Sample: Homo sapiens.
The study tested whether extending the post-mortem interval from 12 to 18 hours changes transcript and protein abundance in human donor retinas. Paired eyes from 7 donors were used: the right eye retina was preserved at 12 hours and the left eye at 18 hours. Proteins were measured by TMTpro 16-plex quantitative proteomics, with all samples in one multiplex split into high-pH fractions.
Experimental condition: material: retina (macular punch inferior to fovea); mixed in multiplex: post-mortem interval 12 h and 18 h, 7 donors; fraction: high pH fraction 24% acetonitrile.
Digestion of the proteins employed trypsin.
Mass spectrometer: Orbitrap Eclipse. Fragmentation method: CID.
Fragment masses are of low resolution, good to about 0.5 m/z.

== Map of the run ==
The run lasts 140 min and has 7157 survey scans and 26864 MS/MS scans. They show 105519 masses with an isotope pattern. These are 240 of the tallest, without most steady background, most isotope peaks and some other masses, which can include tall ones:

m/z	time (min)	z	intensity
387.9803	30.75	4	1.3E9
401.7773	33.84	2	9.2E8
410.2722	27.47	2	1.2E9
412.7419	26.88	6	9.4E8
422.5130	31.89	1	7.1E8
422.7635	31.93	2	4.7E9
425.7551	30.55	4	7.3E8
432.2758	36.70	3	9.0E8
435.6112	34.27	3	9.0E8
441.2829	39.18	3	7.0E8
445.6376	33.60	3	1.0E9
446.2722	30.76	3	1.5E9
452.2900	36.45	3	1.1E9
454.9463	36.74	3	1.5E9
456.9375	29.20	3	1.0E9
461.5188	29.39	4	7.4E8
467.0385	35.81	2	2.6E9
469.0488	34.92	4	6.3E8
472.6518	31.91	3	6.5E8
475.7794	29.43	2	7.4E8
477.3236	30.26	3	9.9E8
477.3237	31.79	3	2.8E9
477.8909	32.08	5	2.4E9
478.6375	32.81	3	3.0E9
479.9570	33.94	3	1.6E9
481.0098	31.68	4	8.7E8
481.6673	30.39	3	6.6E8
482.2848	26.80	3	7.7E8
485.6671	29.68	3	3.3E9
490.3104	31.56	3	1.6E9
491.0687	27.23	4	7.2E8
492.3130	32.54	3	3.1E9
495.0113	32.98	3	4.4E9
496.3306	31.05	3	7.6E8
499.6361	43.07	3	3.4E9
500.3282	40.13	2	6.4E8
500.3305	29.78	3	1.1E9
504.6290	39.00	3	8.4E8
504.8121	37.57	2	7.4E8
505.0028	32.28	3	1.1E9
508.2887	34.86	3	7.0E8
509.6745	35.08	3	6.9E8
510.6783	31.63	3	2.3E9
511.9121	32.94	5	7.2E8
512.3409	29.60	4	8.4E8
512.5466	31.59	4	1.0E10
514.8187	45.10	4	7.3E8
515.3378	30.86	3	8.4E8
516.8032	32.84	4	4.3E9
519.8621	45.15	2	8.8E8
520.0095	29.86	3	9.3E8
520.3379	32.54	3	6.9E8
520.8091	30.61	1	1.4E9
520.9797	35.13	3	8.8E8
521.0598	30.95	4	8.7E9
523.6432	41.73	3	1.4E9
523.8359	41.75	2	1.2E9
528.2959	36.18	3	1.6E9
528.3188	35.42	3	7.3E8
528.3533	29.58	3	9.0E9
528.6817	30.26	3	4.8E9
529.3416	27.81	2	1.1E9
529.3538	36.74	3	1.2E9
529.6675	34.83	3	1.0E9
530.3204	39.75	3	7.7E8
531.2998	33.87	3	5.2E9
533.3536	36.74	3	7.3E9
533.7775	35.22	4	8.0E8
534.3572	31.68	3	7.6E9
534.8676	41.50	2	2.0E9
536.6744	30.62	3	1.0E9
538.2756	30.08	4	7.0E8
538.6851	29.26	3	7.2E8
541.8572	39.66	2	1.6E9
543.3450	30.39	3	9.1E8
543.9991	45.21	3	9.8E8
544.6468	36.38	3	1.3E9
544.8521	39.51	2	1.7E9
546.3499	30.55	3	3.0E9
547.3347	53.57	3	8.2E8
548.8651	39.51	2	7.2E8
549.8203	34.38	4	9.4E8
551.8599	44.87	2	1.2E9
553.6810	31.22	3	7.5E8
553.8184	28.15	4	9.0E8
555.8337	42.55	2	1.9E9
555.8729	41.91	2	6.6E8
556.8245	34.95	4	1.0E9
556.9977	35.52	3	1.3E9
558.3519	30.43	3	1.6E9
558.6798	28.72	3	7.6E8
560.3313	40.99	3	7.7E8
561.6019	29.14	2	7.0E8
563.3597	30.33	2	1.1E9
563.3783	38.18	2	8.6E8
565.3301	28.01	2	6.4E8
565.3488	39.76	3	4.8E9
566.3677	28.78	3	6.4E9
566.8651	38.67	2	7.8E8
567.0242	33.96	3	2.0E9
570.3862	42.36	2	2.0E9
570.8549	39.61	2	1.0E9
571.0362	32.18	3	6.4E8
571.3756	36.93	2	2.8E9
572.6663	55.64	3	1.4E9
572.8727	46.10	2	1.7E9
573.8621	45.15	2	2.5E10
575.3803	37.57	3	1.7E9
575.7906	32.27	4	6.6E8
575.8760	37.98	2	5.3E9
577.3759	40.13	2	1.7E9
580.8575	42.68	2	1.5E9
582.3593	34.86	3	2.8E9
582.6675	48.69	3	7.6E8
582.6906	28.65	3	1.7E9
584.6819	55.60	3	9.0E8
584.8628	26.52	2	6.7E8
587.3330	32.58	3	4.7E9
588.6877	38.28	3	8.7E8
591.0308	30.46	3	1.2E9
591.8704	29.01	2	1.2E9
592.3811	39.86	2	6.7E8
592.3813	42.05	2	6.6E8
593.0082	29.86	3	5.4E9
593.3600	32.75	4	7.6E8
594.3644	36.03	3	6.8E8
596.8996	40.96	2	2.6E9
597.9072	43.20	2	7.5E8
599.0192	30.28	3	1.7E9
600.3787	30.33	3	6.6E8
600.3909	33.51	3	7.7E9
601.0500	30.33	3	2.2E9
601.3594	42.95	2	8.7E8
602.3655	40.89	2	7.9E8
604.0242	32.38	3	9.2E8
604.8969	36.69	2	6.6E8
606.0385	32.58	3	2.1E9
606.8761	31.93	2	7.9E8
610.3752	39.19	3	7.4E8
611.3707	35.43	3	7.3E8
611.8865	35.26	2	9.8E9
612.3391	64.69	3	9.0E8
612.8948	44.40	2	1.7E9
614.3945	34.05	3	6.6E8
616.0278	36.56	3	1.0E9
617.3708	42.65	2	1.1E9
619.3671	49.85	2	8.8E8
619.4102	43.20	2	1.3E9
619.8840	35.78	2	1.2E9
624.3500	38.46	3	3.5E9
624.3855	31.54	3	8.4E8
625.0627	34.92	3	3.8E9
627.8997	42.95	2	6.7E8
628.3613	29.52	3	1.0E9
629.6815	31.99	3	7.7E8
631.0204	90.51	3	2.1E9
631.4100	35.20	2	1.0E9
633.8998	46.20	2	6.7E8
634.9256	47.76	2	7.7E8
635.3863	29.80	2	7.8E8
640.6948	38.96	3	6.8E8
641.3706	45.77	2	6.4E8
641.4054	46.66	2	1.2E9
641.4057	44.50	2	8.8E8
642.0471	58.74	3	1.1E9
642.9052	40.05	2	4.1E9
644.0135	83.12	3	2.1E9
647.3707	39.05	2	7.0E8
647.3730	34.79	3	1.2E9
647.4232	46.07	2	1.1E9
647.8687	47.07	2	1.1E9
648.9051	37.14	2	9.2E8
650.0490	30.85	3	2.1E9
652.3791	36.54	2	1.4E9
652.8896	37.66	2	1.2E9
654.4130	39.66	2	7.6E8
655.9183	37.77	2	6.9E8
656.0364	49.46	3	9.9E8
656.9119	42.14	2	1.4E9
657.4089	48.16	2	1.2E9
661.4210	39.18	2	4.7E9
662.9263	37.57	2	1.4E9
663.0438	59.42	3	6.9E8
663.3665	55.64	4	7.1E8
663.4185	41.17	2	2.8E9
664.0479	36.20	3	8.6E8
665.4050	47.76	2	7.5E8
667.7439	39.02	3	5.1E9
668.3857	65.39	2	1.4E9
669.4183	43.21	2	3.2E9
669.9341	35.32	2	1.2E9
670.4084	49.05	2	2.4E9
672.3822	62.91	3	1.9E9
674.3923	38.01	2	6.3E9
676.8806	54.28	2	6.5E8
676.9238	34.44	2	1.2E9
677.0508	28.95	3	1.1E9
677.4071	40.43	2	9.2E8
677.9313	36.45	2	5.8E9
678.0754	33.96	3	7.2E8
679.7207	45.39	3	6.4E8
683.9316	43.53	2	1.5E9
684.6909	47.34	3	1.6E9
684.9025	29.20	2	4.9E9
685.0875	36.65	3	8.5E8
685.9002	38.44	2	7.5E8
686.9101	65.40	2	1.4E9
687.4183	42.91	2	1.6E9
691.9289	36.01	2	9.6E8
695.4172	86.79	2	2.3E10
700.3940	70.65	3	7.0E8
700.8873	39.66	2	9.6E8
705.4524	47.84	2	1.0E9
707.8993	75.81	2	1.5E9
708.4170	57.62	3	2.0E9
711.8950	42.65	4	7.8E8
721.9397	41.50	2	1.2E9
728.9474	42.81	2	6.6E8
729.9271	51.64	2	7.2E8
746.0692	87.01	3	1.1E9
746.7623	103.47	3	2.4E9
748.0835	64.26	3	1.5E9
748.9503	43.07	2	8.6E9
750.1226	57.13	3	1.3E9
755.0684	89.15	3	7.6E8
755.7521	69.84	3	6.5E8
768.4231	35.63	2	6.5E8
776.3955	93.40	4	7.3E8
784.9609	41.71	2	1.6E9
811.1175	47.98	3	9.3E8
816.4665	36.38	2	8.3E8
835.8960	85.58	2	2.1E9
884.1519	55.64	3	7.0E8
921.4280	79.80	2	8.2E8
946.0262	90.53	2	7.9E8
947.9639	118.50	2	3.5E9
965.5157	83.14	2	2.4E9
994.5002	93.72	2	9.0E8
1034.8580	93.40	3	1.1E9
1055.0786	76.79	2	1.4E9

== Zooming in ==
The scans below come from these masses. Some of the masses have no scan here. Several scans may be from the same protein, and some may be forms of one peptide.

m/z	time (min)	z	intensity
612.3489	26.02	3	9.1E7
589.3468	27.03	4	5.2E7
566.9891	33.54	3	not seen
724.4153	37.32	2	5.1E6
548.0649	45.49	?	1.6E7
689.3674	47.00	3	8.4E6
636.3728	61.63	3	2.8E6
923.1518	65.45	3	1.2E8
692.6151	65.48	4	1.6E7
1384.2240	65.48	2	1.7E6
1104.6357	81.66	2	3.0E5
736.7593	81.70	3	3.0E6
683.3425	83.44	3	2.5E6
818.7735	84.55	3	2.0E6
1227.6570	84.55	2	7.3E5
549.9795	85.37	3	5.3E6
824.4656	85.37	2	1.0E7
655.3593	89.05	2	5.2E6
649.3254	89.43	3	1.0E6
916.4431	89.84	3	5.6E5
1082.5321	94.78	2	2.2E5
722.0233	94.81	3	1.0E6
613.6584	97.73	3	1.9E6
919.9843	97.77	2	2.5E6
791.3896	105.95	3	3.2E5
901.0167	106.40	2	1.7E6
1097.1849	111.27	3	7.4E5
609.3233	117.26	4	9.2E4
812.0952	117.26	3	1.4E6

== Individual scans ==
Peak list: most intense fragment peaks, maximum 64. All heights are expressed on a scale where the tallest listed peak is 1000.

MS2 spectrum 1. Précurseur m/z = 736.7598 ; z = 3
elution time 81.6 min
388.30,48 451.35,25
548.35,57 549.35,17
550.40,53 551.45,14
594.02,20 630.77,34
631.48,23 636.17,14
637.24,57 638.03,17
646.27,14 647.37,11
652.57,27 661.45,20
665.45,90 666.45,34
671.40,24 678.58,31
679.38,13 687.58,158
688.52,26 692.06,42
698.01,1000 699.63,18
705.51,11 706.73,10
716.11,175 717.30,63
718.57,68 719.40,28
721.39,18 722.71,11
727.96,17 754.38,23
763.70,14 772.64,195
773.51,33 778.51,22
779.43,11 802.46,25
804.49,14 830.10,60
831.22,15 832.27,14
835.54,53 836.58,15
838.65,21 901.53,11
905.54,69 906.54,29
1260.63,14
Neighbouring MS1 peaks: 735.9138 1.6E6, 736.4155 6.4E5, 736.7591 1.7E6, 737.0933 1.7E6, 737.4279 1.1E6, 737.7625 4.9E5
Candidate: [TMTpro]-ELGISTPEELGLDK[TMTpro]V
Match probability: 90%
Protein: Cytochrome c oxidase subunit 5A, mitochondrial (COX5A, P20674)
Fragment assignments:
y2 550.40
y3 665.45
y4 778.51
y5 835.54
y9^2+ 652.57
b6 905.54
b9 1260.63
b9^2+ 630.77
b10^2+ 687.58
b11^2+ 716.11
b12^2+ 772.64
b13^2+ 830.10
b14^3+ 698.01
b10-H2O^2+ 678.58
y2 13C 551.45
y3 13C 666.45
y4 13C 779.43
y5 13C 836.58
b6 13C 906.54

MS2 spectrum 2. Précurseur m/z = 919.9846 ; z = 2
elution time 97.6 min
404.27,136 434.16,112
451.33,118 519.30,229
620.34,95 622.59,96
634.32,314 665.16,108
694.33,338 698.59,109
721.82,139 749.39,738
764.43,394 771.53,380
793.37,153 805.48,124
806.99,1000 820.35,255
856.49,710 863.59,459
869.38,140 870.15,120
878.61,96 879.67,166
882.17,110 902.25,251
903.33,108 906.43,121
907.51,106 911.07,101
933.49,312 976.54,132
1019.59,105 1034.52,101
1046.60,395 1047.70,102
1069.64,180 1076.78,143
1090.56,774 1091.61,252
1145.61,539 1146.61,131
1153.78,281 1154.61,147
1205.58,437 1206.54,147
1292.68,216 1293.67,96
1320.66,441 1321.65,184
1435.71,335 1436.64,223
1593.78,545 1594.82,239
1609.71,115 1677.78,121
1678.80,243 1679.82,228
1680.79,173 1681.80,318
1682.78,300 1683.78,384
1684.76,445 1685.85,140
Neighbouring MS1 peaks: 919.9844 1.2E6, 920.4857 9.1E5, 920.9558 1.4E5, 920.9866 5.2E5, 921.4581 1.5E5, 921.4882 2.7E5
Candidate: [TMTpro]-VDDDALLVFWDAR
Match probability: 99%
Protein: WD repeat-containing protein 89 (WDR89, Q96FK6)
Fragment assignments:
y5 694.33
y6 793.37
y7 906.43
y8 1019.59
y9 1090.56
y10 1205.58
y11 1320.66
y12 1435.71
b1 404.27
b2 519.30
b3 634.32
b4 749.39
b5 820.35
b6 933.49
b7 1046.60
b8 1145.61
b9 1292.68
b11 1593.78
p-H2O^2+ 911.07
b7 13C 1047.70
y9 13C 1091.61
b8 13C 1146.61
y10 13C 1206.54
b9 13C 1293.67
y11 13C 1321.65
y12 13C 1436.64
b11 13C 1594.82

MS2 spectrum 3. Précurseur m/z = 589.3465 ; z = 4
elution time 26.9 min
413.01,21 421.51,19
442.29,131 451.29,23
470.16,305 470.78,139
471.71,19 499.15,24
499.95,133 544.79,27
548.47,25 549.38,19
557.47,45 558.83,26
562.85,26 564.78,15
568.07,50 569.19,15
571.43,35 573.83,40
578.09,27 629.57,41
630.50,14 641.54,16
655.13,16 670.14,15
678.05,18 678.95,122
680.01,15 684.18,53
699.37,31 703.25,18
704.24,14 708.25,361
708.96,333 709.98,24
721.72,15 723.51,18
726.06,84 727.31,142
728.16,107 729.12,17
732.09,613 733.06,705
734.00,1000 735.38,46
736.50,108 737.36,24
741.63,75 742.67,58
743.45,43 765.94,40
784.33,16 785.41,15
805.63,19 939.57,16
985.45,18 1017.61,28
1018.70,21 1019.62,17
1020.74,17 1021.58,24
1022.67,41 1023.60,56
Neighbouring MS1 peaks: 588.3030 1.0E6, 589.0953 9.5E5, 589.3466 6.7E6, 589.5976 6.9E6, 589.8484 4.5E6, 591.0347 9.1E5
Candidate: [TMTpro]-SK[TMTpro]DGTGSDDK[TMTpro]K[TMTpro]
Match probability: 99%
Protein: Microtubule-associated protein tau (MAPT, P10636)
Fragment assignments:
y1 451.29
y2^2+ 442.29
y3^2+ 499.95
y8^2+ 708.25
y9^2+ 765.94
b3^2+ 470.16
b6^2+ 578.09
b8^2+ 678.95
b9^2+ 736.50
b9-H2O^2+ 727.31

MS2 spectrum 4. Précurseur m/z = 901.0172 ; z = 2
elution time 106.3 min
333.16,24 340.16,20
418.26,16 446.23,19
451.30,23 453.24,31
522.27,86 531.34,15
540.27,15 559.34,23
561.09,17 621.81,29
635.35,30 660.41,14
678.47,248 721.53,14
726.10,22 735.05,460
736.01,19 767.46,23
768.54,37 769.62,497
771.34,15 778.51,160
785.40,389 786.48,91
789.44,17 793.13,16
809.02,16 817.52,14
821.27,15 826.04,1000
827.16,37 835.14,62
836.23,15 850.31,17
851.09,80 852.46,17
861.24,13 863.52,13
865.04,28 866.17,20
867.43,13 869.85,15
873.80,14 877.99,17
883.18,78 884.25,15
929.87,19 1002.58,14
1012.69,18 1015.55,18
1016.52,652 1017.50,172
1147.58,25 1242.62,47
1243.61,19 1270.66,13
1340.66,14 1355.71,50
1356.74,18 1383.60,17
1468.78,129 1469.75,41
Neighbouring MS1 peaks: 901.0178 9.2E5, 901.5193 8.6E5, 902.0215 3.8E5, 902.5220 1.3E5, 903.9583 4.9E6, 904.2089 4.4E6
Candidate: [TMTpro]-IIEENIPELLSLN
Match probability: 99%
Protein: Nuclear RNA export factor 1 (NXF1, Q9UBU9)
Fragment assignments:
y3 333.16
y4 446.23
y5 559.34
y7 785.40
b6 1016.52
b8 1242.62
b9 1355.71
b10 1468.78
y7-H2O 767.46
y7 13C 786.48
b6 13C 1017.50
b8 13C 1243.61
b9 13C 1356.74
b10 13C 1469.75

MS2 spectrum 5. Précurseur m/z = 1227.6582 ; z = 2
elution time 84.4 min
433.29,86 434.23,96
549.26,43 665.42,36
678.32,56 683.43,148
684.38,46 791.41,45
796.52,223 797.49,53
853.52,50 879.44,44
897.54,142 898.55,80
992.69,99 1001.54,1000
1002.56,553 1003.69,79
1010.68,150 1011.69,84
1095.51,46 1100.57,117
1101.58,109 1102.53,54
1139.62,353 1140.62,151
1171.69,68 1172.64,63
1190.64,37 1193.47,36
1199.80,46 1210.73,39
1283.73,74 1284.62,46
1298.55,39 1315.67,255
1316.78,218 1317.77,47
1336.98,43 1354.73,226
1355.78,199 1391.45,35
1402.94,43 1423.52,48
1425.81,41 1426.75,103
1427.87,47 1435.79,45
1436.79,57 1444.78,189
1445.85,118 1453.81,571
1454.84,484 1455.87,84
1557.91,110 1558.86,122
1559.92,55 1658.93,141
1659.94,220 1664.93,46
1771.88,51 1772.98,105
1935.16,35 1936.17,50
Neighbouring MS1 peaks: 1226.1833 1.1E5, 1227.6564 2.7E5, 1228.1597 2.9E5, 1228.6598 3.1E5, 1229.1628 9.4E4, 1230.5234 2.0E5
Candidate: [TMTpro]-QSYLTLESGAVPLLEDTASR
Match probability: 99%
Protein: Nesprin-2 (SYNE2, Q8WXH0)
Fragment assignments:
y4 434.23
y5 549.26
y6 678.32
y7 791.41
y9 1001.54
y10 1100.57
y11 1171.69
y13 1315.67
y14 1444.78
y15 1557.91
y16 1658.93
y17 1771.88
y18 1935.16
b1 433.29
b3 683.43
b4 796.52
b5 897.54
b6 1010.68
b7 1139.62
b9 1283.73
b10 1354.73
b11 1453.81
y12-H2O 1210.73
y14-H2O 1426.75
b3-H2O 665.42
b5-H2O 879.44
b6-H2O 992.69
b11-H2O 1435.79
b11-NH3 1436.79
a11 1425.81
b3 13C 684.38
b4 13C 797.49
b5 13C 898.55
y9 13C 1002.56
b7 13C 1140.62
y11 13C 1172.64
b9 13C 1284.62
y13 13C 1316.78
b10 13C 1355.78
y14-H2O 13C 1427.87
y14 13C 1445.85
b11 13C 1454.84
y15 13C 1558.86
y18 13C 1936.17

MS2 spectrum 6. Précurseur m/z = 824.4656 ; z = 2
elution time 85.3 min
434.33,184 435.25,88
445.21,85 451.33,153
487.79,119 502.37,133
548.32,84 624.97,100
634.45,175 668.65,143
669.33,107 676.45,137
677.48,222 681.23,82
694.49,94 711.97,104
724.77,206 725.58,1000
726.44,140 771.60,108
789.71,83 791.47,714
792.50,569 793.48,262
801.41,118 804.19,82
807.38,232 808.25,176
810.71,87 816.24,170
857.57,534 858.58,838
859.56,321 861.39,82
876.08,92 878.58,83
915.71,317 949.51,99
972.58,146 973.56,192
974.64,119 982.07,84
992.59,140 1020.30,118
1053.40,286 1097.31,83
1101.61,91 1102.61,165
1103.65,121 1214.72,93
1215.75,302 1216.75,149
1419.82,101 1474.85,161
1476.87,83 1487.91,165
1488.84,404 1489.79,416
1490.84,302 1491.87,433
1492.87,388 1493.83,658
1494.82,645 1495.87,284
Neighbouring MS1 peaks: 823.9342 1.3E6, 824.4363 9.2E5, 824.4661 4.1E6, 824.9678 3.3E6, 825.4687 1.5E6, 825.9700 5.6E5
Candidate: [TMTpro]-ELEDSLQQLLR
Match probability: 90%
Protein: Nesprin-2 (SYNE2, Q8WXH0)
Fragment assignments:
y7 857.57
y8 972.58
y9 1101.61
y10 1214.72
b1 434.33
b3 676.45
b4 791.47
b5 878.58
b6-H2O 973.56
b7-NH3 1102.61
b6-H2O 13C 974.64
b7-NH3 13C 1103.65

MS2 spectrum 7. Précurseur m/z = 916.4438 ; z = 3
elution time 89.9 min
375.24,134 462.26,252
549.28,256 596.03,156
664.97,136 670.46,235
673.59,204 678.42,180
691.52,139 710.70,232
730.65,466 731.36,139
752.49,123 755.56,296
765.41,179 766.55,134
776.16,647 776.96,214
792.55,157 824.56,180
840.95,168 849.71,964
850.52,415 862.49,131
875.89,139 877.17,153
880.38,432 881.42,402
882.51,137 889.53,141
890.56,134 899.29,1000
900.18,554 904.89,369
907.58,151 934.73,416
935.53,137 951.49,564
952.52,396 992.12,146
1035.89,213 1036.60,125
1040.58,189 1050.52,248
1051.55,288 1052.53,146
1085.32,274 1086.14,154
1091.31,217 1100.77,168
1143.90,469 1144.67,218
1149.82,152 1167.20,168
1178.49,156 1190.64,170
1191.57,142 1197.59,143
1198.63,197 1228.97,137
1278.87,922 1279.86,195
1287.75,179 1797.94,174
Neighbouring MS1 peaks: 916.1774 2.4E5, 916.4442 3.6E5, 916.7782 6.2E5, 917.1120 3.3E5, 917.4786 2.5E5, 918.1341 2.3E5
Candidate: [TMTpro]-SLASEDPWSC[Carbamidomethyl]LFVADSESSTVR
Match probability: 99%
Protein: NHL repeat-containing protein 2 (NHLRC2, Q8NBF2)
Fragment assignments:
y3 375.24
y4 462.26
y5 549.28
y6 678.42
y7 765.41
y8 880.38
y9 951.49
y10 1050.52
y11 1197.59
b5 792.55
b6 907.58
b8 1190.64
b11^2+ 776.16
b12^2+ 849.71
b13^2+ 899.29
b14^2+ 934.73
b15^2+ 992.12
b16^2+ 1035.89
b18^2+ 1143.90
b6-H2O 889.53
y9 13C 952.52
b8 13C 1191.57

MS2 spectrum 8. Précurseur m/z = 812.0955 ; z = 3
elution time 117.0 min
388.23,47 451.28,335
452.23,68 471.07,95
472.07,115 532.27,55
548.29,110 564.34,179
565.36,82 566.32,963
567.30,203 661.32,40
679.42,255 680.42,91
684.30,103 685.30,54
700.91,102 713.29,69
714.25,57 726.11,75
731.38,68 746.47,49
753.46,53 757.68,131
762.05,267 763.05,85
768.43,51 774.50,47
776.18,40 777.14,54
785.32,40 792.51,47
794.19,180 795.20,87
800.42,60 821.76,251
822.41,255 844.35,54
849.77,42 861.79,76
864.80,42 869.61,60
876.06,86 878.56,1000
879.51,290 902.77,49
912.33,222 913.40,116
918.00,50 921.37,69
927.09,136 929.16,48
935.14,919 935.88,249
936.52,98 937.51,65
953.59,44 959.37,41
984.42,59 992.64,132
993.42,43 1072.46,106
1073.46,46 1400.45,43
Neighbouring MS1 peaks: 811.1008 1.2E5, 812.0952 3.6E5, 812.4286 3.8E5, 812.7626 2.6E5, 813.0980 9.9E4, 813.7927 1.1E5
Candidate: IEAELQDIC[Carbamidomethyl]NDVLELLDK[TMTpro]
Match probability: 99%
Protein: 14-3-3 protein beta/alpha (YWHAB, P31946)
Fragment assignments:
y1 451.28
y2 566.32
y3 679.42
y4 792.51
y10^2+ 762.05
y12^2+ 876.06
b6 684.30
b8 912.33
b9 1072.46
b12^2+ 700.91
b13^2+ 757.68
b14^2+ 821.76
b15^2+ 878.56
b16^2+ 935.14
b17^2+ 992.64
y2-H2O 548.29
y3-H2O 661.32
y4-H2O 774.50
y1 13C 452.23
y2 13C 567.30
y3 13C 680.42
b6 13C 685.30
b8 13C 913.40
b9 13C 1073.46

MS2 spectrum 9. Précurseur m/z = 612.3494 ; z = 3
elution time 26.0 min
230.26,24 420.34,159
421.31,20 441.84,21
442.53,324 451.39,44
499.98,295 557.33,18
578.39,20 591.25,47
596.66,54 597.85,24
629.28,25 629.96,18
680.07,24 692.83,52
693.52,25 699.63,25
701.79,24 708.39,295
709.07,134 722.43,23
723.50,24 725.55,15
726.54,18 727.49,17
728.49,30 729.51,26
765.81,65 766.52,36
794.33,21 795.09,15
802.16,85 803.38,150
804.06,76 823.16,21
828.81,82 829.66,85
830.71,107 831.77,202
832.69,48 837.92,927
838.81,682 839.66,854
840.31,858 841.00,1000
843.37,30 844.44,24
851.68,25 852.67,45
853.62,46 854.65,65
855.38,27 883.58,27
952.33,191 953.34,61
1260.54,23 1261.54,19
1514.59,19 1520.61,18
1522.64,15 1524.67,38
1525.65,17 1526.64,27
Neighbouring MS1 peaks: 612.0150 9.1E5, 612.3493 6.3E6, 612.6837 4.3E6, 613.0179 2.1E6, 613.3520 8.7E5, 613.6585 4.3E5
Compared with scan 3, the neutral mass is about 519.33 Da lighter. The peaks in common include scan 3's y1, y2^2+, y3^2+ and y8^2+.
Candidate: [TMTpro]-DGTGSDDK[TMTpro]K[TMTpro]
Match probability: 90%
Protein: Microtubule-associated protein tau (MAPT, P10636)
Fragment assignments:
y1 451.39
y2 883.58
y2^2+ 442.53
y3^2+ 499.98
y6^2+ 629.28
y7^2+ 680.07
y8^2+ 708.39
b1 420.34
b3 578.39
b5 722.43
b7 952.33
b8^2+ 692.83
b1 13C 421.31
b7 13C 953.34

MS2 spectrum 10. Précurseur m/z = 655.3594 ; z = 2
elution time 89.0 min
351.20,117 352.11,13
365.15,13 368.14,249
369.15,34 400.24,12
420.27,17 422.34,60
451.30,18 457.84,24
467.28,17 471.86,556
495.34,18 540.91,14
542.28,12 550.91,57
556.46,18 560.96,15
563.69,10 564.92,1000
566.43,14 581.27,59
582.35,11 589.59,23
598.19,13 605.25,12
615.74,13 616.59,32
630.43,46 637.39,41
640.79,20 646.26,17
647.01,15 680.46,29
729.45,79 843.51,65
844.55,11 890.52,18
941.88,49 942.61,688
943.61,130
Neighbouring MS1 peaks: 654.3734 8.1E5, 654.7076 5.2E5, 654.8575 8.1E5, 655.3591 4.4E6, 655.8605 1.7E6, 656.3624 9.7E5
Candidate: [TMTpro]-DPIVNVWY
Match probability: 99%
Protein: Eukaryotic translation initiation factor 3 subunit I (EIF3I, Q13347)
Fragment assignments:
y2 368.14
y4 581.27
y5 680.46
b3 630.43
b4 729.45
b5 843.51
b6 942.61
y2-NH3 351.20
y2-NH3 13C 352.11
y2 13C 369.15
y4 13C 582.35
b5 13C 844.55
b6 13C 943.61

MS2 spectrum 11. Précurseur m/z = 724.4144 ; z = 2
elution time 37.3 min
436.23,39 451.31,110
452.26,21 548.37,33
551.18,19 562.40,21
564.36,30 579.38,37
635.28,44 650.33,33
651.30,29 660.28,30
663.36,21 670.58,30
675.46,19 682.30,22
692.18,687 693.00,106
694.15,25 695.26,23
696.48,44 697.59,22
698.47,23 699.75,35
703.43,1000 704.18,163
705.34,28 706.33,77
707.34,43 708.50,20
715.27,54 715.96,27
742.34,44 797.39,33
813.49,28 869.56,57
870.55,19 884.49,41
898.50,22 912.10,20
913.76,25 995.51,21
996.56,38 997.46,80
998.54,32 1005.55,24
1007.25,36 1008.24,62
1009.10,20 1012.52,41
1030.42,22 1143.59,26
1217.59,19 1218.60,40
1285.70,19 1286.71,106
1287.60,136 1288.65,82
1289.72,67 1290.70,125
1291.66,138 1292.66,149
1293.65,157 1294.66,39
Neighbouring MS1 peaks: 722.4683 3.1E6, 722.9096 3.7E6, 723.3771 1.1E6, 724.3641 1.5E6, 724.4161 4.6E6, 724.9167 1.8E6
Candidate: [TMTpro]-MQAAYQK[TMTpro]
Match probability: 90%
Protein: Hemoglobin subunit delta (HBD, P02042) (or a close relative)
Fragment assignments:
y1 451.31
y2 579.38
y3 742.34
y4 813.49
y5 884.49
y6 1012.52
b1 436.23
b2 564.36
b3 635.28
b4 706.33
b6 997.46
y2-NH3 562.40
y6-NH3 995.51
y1 13C 452.26
b4 13C 707.34
b6 13C 998.54

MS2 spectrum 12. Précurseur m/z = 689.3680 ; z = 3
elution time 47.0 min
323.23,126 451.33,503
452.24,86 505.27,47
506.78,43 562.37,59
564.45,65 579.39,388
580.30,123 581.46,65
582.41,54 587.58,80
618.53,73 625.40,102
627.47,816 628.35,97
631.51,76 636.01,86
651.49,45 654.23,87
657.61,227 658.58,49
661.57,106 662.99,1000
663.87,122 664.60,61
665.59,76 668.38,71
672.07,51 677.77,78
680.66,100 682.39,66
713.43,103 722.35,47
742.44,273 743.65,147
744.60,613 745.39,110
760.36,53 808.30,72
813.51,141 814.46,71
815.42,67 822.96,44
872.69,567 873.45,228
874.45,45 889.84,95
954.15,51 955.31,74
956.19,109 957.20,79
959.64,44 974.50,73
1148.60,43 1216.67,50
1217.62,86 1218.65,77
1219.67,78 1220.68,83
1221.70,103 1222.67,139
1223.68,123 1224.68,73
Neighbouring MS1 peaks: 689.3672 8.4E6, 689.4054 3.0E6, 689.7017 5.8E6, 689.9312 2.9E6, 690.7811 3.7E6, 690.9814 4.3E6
Against scan 11, this peptide measures about 618.27 Da heavier. The peaks in common include scan 11's y1, y2, y3 and y4.
Candidate: [TMTpro]-EFTPQM[Oxidation]QAAYQK[TMTpro]
Match probability: 99%
Protein: Hemoglobin subunit delta (HBD, P02042) (or a close relative)
Fragment assignments:
y1 451.33
y2 579.39
y3 742.44
y4 813.51
y6^2+ 506.78
b3 682.39
b8^2+ 627.47
b9^2+ 662.99
b10^2+ 744.60
y2-NH3 562.37
y1 13C 452.24
y4 13C 814.46

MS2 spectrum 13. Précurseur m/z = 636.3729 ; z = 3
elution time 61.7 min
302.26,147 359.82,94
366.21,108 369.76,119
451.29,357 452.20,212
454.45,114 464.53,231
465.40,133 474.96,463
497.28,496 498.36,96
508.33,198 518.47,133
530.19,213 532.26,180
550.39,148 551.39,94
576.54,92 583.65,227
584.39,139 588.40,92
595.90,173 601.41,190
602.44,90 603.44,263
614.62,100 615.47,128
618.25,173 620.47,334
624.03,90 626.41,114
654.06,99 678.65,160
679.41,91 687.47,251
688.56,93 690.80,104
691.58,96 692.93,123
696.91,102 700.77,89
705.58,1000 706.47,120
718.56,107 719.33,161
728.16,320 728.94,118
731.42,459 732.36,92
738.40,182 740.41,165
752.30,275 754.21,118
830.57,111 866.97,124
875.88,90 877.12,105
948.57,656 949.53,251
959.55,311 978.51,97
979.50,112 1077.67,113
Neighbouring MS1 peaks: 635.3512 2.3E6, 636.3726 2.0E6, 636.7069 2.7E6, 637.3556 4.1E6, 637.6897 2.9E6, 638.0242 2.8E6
Candidate: [TMTpro]-NLAQVEPLHAEILR
Match probability: 99%
Protein: ABC-type organic anion transporter ABCA8 (ABCA8, O94911)
Fragment assignments:
y5 601.41
y6 738.40
y6^2+ 369.76
y8 948.57
y8^2+ 474.96
y9 1077.67
y13^3+ 497.28
b2 532.26
b3 603.44
b4 731.42
b5 830.57
b6 959.55
b9^2+ 654.06
b11^2+ 754.21
b13^2+ 866.97
y5 13C 602.44
b4 13C 732.36
y8 13C 949.53

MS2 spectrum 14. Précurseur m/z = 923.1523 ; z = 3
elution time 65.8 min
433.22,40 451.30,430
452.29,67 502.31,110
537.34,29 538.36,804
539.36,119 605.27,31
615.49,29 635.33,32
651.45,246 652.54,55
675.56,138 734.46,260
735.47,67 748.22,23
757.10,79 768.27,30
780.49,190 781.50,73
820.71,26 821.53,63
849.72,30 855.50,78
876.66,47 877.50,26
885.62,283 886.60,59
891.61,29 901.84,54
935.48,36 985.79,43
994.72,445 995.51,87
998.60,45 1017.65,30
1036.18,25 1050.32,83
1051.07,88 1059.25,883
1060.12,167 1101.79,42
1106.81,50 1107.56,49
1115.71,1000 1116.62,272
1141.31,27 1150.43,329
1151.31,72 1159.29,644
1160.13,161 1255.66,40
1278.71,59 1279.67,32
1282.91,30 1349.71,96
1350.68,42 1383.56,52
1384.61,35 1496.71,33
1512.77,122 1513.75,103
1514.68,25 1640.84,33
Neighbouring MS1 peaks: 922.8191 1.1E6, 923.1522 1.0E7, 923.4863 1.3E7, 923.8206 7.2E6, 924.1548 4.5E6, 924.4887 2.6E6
Candidate: [TMTpro]-QTTVSNSQQAYQEAFEISK[TMTpro]
Match probability: 99%
Protein: 14-3-3 protein beta/alpha (YWHAB, P31946)
Fragment assignments:
y1 451.30
y2 538.36
y3 651.45
y4 780.49
y6 998.60
y8 1255.66
y15^2+ 1017.65
b3 635.33
b4 734.46
b5 821.53
b6 935.48
b9 1278.71
b10 1349.71
b10^2+ 675.56
b11 1512.77
b11^2+ 757.10
b12 1640.84
b13^2+ 885.62
b15^2+ 994.72
b16^2+ 1059.25
b17^2+ 1115.71
b18^2+ 1159.29
b16-H2O^2+ 1050.32
b18-H2O^2+ or b8 1150.43
y1 13C 452.29
y2 13C 539.36
y3 13C 652.54
b4 13C 735.47
y4 13C 781.50
b9 13C 1279.67
b10 13C 1350.68
b11 13C 1513.75

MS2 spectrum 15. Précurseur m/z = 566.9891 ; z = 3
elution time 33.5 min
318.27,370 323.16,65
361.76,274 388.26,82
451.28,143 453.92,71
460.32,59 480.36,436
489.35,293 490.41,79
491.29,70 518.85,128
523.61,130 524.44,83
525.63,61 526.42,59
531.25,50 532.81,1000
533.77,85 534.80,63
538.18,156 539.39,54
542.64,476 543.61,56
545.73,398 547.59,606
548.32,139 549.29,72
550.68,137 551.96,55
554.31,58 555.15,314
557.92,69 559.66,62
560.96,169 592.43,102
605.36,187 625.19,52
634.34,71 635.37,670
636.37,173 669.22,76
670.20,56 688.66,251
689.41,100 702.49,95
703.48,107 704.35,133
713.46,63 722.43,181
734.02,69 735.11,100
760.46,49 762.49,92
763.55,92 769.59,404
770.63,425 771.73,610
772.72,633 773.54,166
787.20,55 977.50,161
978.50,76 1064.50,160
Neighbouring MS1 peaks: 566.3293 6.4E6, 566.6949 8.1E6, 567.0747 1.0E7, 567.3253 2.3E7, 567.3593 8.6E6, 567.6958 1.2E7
Candidate: [TMTpro]-TDLQGSASPSK[TMTpro]
Match probability: 99%
Protein: Phosphofurin acidic cluster sorting protein 1 (PACS1, Q6VY07)
Fragment assignments:
y1 451.28
y2 538.18
y3 635.37
y3^2+ 318.27
y4 722.43
y4^2+ 361.76
b3 634.34
b4 762.49
b6^2+ 453.92
b7 977.50
b7^2+ 489.35
b8 1064.50
b8^2+ 532.81
y4-H2O 704.35
y5-H2O^2+ 388.26
y7-H2O^2+ 460.32
b7-H2O^2+ 480.36
p-H2O^3+ 560.96
y3 13C 636.37
b7 13C 978.50

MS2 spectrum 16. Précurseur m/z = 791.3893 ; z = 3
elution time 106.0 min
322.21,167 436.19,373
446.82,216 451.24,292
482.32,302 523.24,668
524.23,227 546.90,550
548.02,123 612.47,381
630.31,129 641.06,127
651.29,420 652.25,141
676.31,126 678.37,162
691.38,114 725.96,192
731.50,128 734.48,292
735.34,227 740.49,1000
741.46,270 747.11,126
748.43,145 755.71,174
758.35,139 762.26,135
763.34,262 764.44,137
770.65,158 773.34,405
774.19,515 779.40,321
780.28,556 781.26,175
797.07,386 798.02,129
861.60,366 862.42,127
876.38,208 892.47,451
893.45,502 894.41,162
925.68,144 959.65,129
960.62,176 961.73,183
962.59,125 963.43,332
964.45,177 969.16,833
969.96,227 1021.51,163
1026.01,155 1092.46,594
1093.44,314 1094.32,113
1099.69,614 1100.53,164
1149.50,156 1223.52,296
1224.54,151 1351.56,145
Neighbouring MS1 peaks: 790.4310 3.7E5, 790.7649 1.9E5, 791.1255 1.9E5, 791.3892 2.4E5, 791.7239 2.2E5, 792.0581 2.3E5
Candidate: [TMTpro]-MDDLLAEMQQIEQSNFR
Match probability: 99%
Protein: Peroxisomal targeting signal 1 receptor (PEX5, P50542)
Fragment assignments:
y2 322.21
y4 523.24
y5 651.29
y6 780.28
y7 893.45
y8 1021.51
y9 1149.50
y10^2+ 641.06
b4 779.40
b5 892.47
b6 963.43
b7 1092.46
b7^2+ 546.90
b8 1223.52
b8^2+ 612.47
b9 1351.56
b9^2+ 676.31
b10^2+ 740.49
b11^2+ 797.07
b12^2+ 861.60
b13^2+ 925.68
b15^2+ 1026.01
b16^2+ 1099.69
y6-NH3 763.34
y7-NH3 876.38
b10-H2O^2+ 731.50
y3 or b1 436.19
y16^2+ or b14^2+ 969.16
y4 13C 524.23
y5 13C 652.25
y6-NH3 13C 764.44
y6 13C 781.26
y7 13C 894.41
b6 13C 964.45
b7 13C 1093.44
b8 13C 1224.54

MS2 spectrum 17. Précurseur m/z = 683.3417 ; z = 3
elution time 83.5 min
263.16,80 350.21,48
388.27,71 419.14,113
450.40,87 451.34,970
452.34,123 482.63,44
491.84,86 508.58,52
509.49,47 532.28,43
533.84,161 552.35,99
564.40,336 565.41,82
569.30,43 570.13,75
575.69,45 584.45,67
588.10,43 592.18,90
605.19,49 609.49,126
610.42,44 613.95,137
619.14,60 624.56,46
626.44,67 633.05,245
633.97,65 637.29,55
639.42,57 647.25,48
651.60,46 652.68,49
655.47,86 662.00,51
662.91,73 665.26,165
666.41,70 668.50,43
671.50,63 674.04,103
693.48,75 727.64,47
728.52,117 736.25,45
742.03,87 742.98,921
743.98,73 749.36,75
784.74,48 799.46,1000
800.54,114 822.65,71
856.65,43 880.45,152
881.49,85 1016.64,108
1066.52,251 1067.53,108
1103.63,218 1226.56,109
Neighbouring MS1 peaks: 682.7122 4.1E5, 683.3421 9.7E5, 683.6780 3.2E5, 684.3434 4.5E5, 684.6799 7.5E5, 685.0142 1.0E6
Candidate: [TMTpro]-EWEMWC[Carbamidomethyl]EELK[TMTpro]
Match probability: 99%
Protein: Nesprin-2 (SYNE2, Q8WXH0)
Fragment assignments:
y1 451.34
y2 564.40
y3 693.48
y4 822.65
y5^2+ 491.84
b3 749.36
b4 880.45
b5 1066.52
b5^2+ 533.84
b6 1226.56
b6^2+ 613.95
b8^2+ 742.98
b9^2+ 799.46
y1 13C 452.34
y2 13C 565.41
b4 13C 881.49
b5 13C 1067.53

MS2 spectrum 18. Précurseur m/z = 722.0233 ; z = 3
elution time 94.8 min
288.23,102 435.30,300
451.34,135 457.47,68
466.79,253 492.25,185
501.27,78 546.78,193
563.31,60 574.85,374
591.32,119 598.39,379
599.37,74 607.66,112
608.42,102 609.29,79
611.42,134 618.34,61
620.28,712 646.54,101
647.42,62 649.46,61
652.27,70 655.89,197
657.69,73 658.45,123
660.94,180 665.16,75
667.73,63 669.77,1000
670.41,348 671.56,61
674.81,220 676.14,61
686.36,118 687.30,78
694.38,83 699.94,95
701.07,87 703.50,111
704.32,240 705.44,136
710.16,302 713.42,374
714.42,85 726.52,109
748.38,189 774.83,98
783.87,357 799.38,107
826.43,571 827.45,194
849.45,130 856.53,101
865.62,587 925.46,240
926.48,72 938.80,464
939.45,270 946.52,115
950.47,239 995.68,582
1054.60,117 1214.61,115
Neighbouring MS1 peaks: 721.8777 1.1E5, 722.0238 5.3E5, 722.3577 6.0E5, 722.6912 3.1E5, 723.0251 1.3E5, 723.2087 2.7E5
Candidate: [TMTpro]-ADEQTTC[Carbamidomethyl]EVLDYFLR
Match probability: 99%
Protein: Integrator complex subunit 1 (INTS1, Q8N201)
Fragment assignments:
y2 288.23
y3 435.30
y4 598.39
y5 713.42
y6 826.43
y7 925.46
y8 1054.60
y9 1214.61
y9^2+ 607.66
y10^2+ 658.45
b4 748.38
b5 849.45
b6 950.47
b9^2+ 669.77
b10^2+ 726.52
b11^2+ 783.87
b12^2+ 865.62
b13^2+ 938.80
b14^2+ 995.68
y10-H2O^2+ 649.46
y11-H2O^2+ 699.94
b7-H2O^2+ 546.78
b8-H2O^2+ 611.42
b9-H2O^2+ 660.94
b11-H2O^2+ 774.83
b12-H2O^2+ 856.53
b3 or b8^2+ 620.28
y4 13C 599.37
y5 13C 714.42
y6 13C 827.45
y7 13C 926.48

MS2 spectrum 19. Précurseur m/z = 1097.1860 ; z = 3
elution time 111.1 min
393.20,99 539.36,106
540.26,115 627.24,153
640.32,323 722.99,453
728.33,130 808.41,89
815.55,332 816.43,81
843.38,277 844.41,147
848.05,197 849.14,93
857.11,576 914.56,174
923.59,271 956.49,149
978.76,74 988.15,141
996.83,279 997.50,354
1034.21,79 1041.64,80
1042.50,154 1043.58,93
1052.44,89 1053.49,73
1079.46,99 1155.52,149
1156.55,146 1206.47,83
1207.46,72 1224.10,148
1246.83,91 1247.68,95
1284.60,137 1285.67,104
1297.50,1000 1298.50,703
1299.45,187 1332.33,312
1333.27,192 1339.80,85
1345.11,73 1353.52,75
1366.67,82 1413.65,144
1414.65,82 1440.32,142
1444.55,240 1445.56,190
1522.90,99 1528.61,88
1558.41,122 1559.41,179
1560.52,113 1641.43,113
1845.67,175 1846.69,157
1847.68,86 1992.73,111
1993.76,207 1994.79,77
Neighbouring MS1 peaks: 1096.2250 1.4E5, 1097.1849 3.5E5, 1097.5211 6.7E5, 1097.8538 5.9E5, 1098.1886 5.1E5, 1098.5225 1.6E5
Candidate: [TMTpro]-SFTPASFLEEDTTDFPDELDTSFFAR
Match probability: 99%
Protein: Inactive rhomboid protein 1 (RHBDF1, Q96CC6)
Fragment assignments:
y3 393.20
y4 540.26
y5 627.24
y6 728.33
y7 843.38
y8 956.49
y11 1297.50
y12 1444.55
y12^2+ 722.99
b2 539.36
b3 640.32
b5 808.41
b7 1042.50
b8 1155.52
b9 1284.60
b10 1413.65
b11 1528.61
b12^2+ 815.55
b14 1845.67
b14^2+ 923.59
b15 1992.73
b15^2+ 996.83
b19^2+ 1224.10
b21^2+ 1332.33
b24^2+ 1522.90
b25^2+ 1558.41
b13-H2O^2+ 857.11
b14-H2O^2+ 914.56
b15-H2O^2+ 988.15
b22-H2O^2+ 1366.67
y7 13C 844.41
b7 13C 1043.58
b9 13C 1285.67
y11 13C 1298.50
b10 13C 1414.65
y12 13C 1445.56
b14 13C 1846.69

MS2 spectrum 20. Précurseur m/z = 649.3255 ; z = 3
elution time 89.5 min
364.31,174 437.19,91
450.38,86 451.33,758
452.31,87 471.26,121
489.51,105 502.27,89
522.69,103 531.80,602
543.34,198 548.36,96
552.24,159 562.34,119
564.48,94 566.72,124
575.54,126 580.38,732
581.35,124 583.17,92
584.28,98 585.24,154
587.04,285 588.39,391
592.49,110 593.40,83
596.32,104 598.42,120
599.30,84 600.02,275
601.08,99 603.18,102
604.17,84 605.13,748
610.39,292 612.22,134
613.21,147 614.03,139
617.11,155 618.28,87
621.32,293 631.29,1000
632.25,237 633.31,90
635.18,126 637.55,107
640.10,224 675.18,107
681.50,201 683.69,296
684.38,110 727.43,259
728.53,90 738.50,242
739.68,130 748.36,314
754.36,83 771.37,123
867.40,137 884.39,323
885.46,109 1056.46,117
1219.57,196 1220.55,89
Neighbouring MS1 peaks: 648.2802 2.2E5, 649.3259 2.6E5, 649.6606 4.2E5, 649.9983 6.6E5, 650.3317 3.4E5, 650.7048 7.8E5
Candidate: NNLENWIGDYFEK[TMTpro]
Match probability: 99%
Protein: Cytoplasmic dynein 2 heavy chain 1 (DYNC2H1, Q8NCM8)
Fragment assignments:
y1 451.33
y2 580.38
y3 727.43
y3^2+ 364.31
y6^2+ 531.80
y7^2+ 588.39
y8^2+ 681.50
y9^2+ 738.50
b4 471.26
b5 585.24
b6 771.37
b7 884.39
b9 1056.46
b10 1219.57
b10^2+ 610.39
b12^2+ 748.36
y2-H2O 562.34
y1 13C 452.31
y2 13C 581.35
y3 13C 728.53
b7 13C 885.46
b10 13C 1220.55

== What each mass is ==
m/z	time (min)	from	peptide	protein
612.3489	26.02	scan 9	[TMTpro]-DGTGSDDK[TMTpro]K[TMTpro]	MAPT
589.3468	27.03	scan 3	[TMTpro]-SK[TMTpro]DGTGSDDK[TMTpro]K[TMTpro]	MAPT
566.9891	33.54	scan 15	[TMTpro]-TDLQGSASPSK[TMTpro]	PACS1
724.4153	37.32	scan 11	[TMTpro]-MQAAYQK[TMTpro]	HBD (or a close relative)
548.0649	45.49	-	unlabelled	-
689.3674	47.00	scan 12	[TMTpro]-EFTPQM[Oxidation]QAAYQK[TMTpro]	HBD (or a close relative)
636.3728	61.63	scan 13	[TMTpro]-NLAQVEPLHAEILR	ABCA8
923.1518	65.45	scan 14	[TMTpro]-QTTVSNSQQAYQEAFEISK[TMTpro]	YWHAB
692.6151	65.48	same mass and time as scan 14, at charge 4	[TMTpro]-QTTVSNSQQAYQEAFEISK[TMTpro]	YWHAB
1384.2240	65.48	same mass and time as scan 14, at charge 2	[TMTpro]-QTTVSNSQQAYQEAFEISK[TMTpro]	YWHAB
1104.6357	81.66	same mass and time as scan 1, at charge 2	[TMTpro]-ELGISTPEELGLDK[TMTpro]V	COX5A
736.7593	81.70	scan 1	[TMTpro]-ELGISTPEELGLDK[TMTpro]V	COX5A
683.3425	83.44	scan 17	[TMTpro]-EWEMWC[Carbamidomethyl]EELK[TMTpro]	SYNE2
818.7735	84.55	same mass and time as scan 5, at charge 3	[TMTpro]-QSYLTLESGAVPLLEDTASR	SYNE2
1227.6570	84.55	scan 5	[TMTpro]-QSYLTLESGAVPLLEDTASR	SYNE2
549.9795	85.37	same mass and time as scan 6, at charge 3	[TMTpro]-ELEDSLQQLLR	SYNE2
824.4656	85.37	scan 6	[TMTpro]-ELEDSLQQLLR	SYNE2
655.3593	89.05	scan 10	[TMTpro]-DPIVNVWY	EIF3I
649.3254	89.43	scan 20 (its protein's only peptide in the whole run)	NNLENWIGDYFEK[TMTpro]	DYNC2H1 (rests on one peptide)
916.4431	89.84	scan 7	[TMTpro]-SLASEDPWSC[Carbamidomethyl]LFVADSESSTVR	NHLRC2
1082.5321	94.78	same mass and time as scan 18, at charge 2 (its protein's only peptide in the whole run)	[TMTpro]-ADEQTTC[Carbamidomethyl]EVLDYFLR	INTS1 (rests on one peptide)
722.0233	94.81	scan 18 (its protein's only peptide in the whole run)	[TMTpro]-ADEQTTC[Carbamidomethyl]EVLDYFLR	INTS1 (rests on one peptide)
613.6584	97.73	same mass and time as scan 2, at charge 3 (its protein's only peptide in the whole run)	[TMTpro]-VDDDALLVFWDAR	WDR89 (rests on one peptide)
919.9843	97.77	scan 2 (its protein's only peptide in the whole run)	[TMTpro]-VDDDALLVFWDAR	WDR89 (rests on one peptide)
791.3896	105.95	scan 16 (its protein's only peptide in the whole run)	[TMTpro]-MDDLLAEMQQIEQSNFR	PEX5 (rests on one peptide)
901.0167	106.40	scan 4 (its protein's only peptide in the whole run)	[TMTpro]-IIEENIPELLSLN	NXF1 (rests on one peptide)
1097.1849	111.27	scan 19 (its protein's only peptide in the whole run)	[TMTpro]-SFTPASFLEEDTTDFPDELDTSFFAR	RHBDF1 (rests on one peptide)
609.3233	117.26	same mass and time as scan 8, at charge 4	IEAELQDIC[Carbamidomethyl]NDVLELLDK[TMTpro]	YWHAB
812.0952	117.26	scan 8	IEAELQDIC[Carbamidomethyl]NDVLELLDK[TMTpro]	YWHAB

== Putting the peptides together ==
- Scans 3 and 9: 2 peptides of Microtubule-associated protein tau (MAPT, P10636). These scans cover residues 382-392 of its 758 residues.
- Scans 5, 6 and 17: 3 peptides of Nesprin-2 (SYNE2, Q8WXH0). These scans cover residues 1937-1947, 3459-3468 and 5231-5250 of its 6885 residues.
- Scans 8 and 14: 2 peptides of 14-3-3 protein beta/alpha (YWHAB, P31946). These scans cover residues 88-105 and 141-159 of its 246 residues.
- Scans 11 and 12: 2 peptides of Hemoglobin subunit delta (HBD, P02042). These scans cover residues 122-133 of its 147 residues.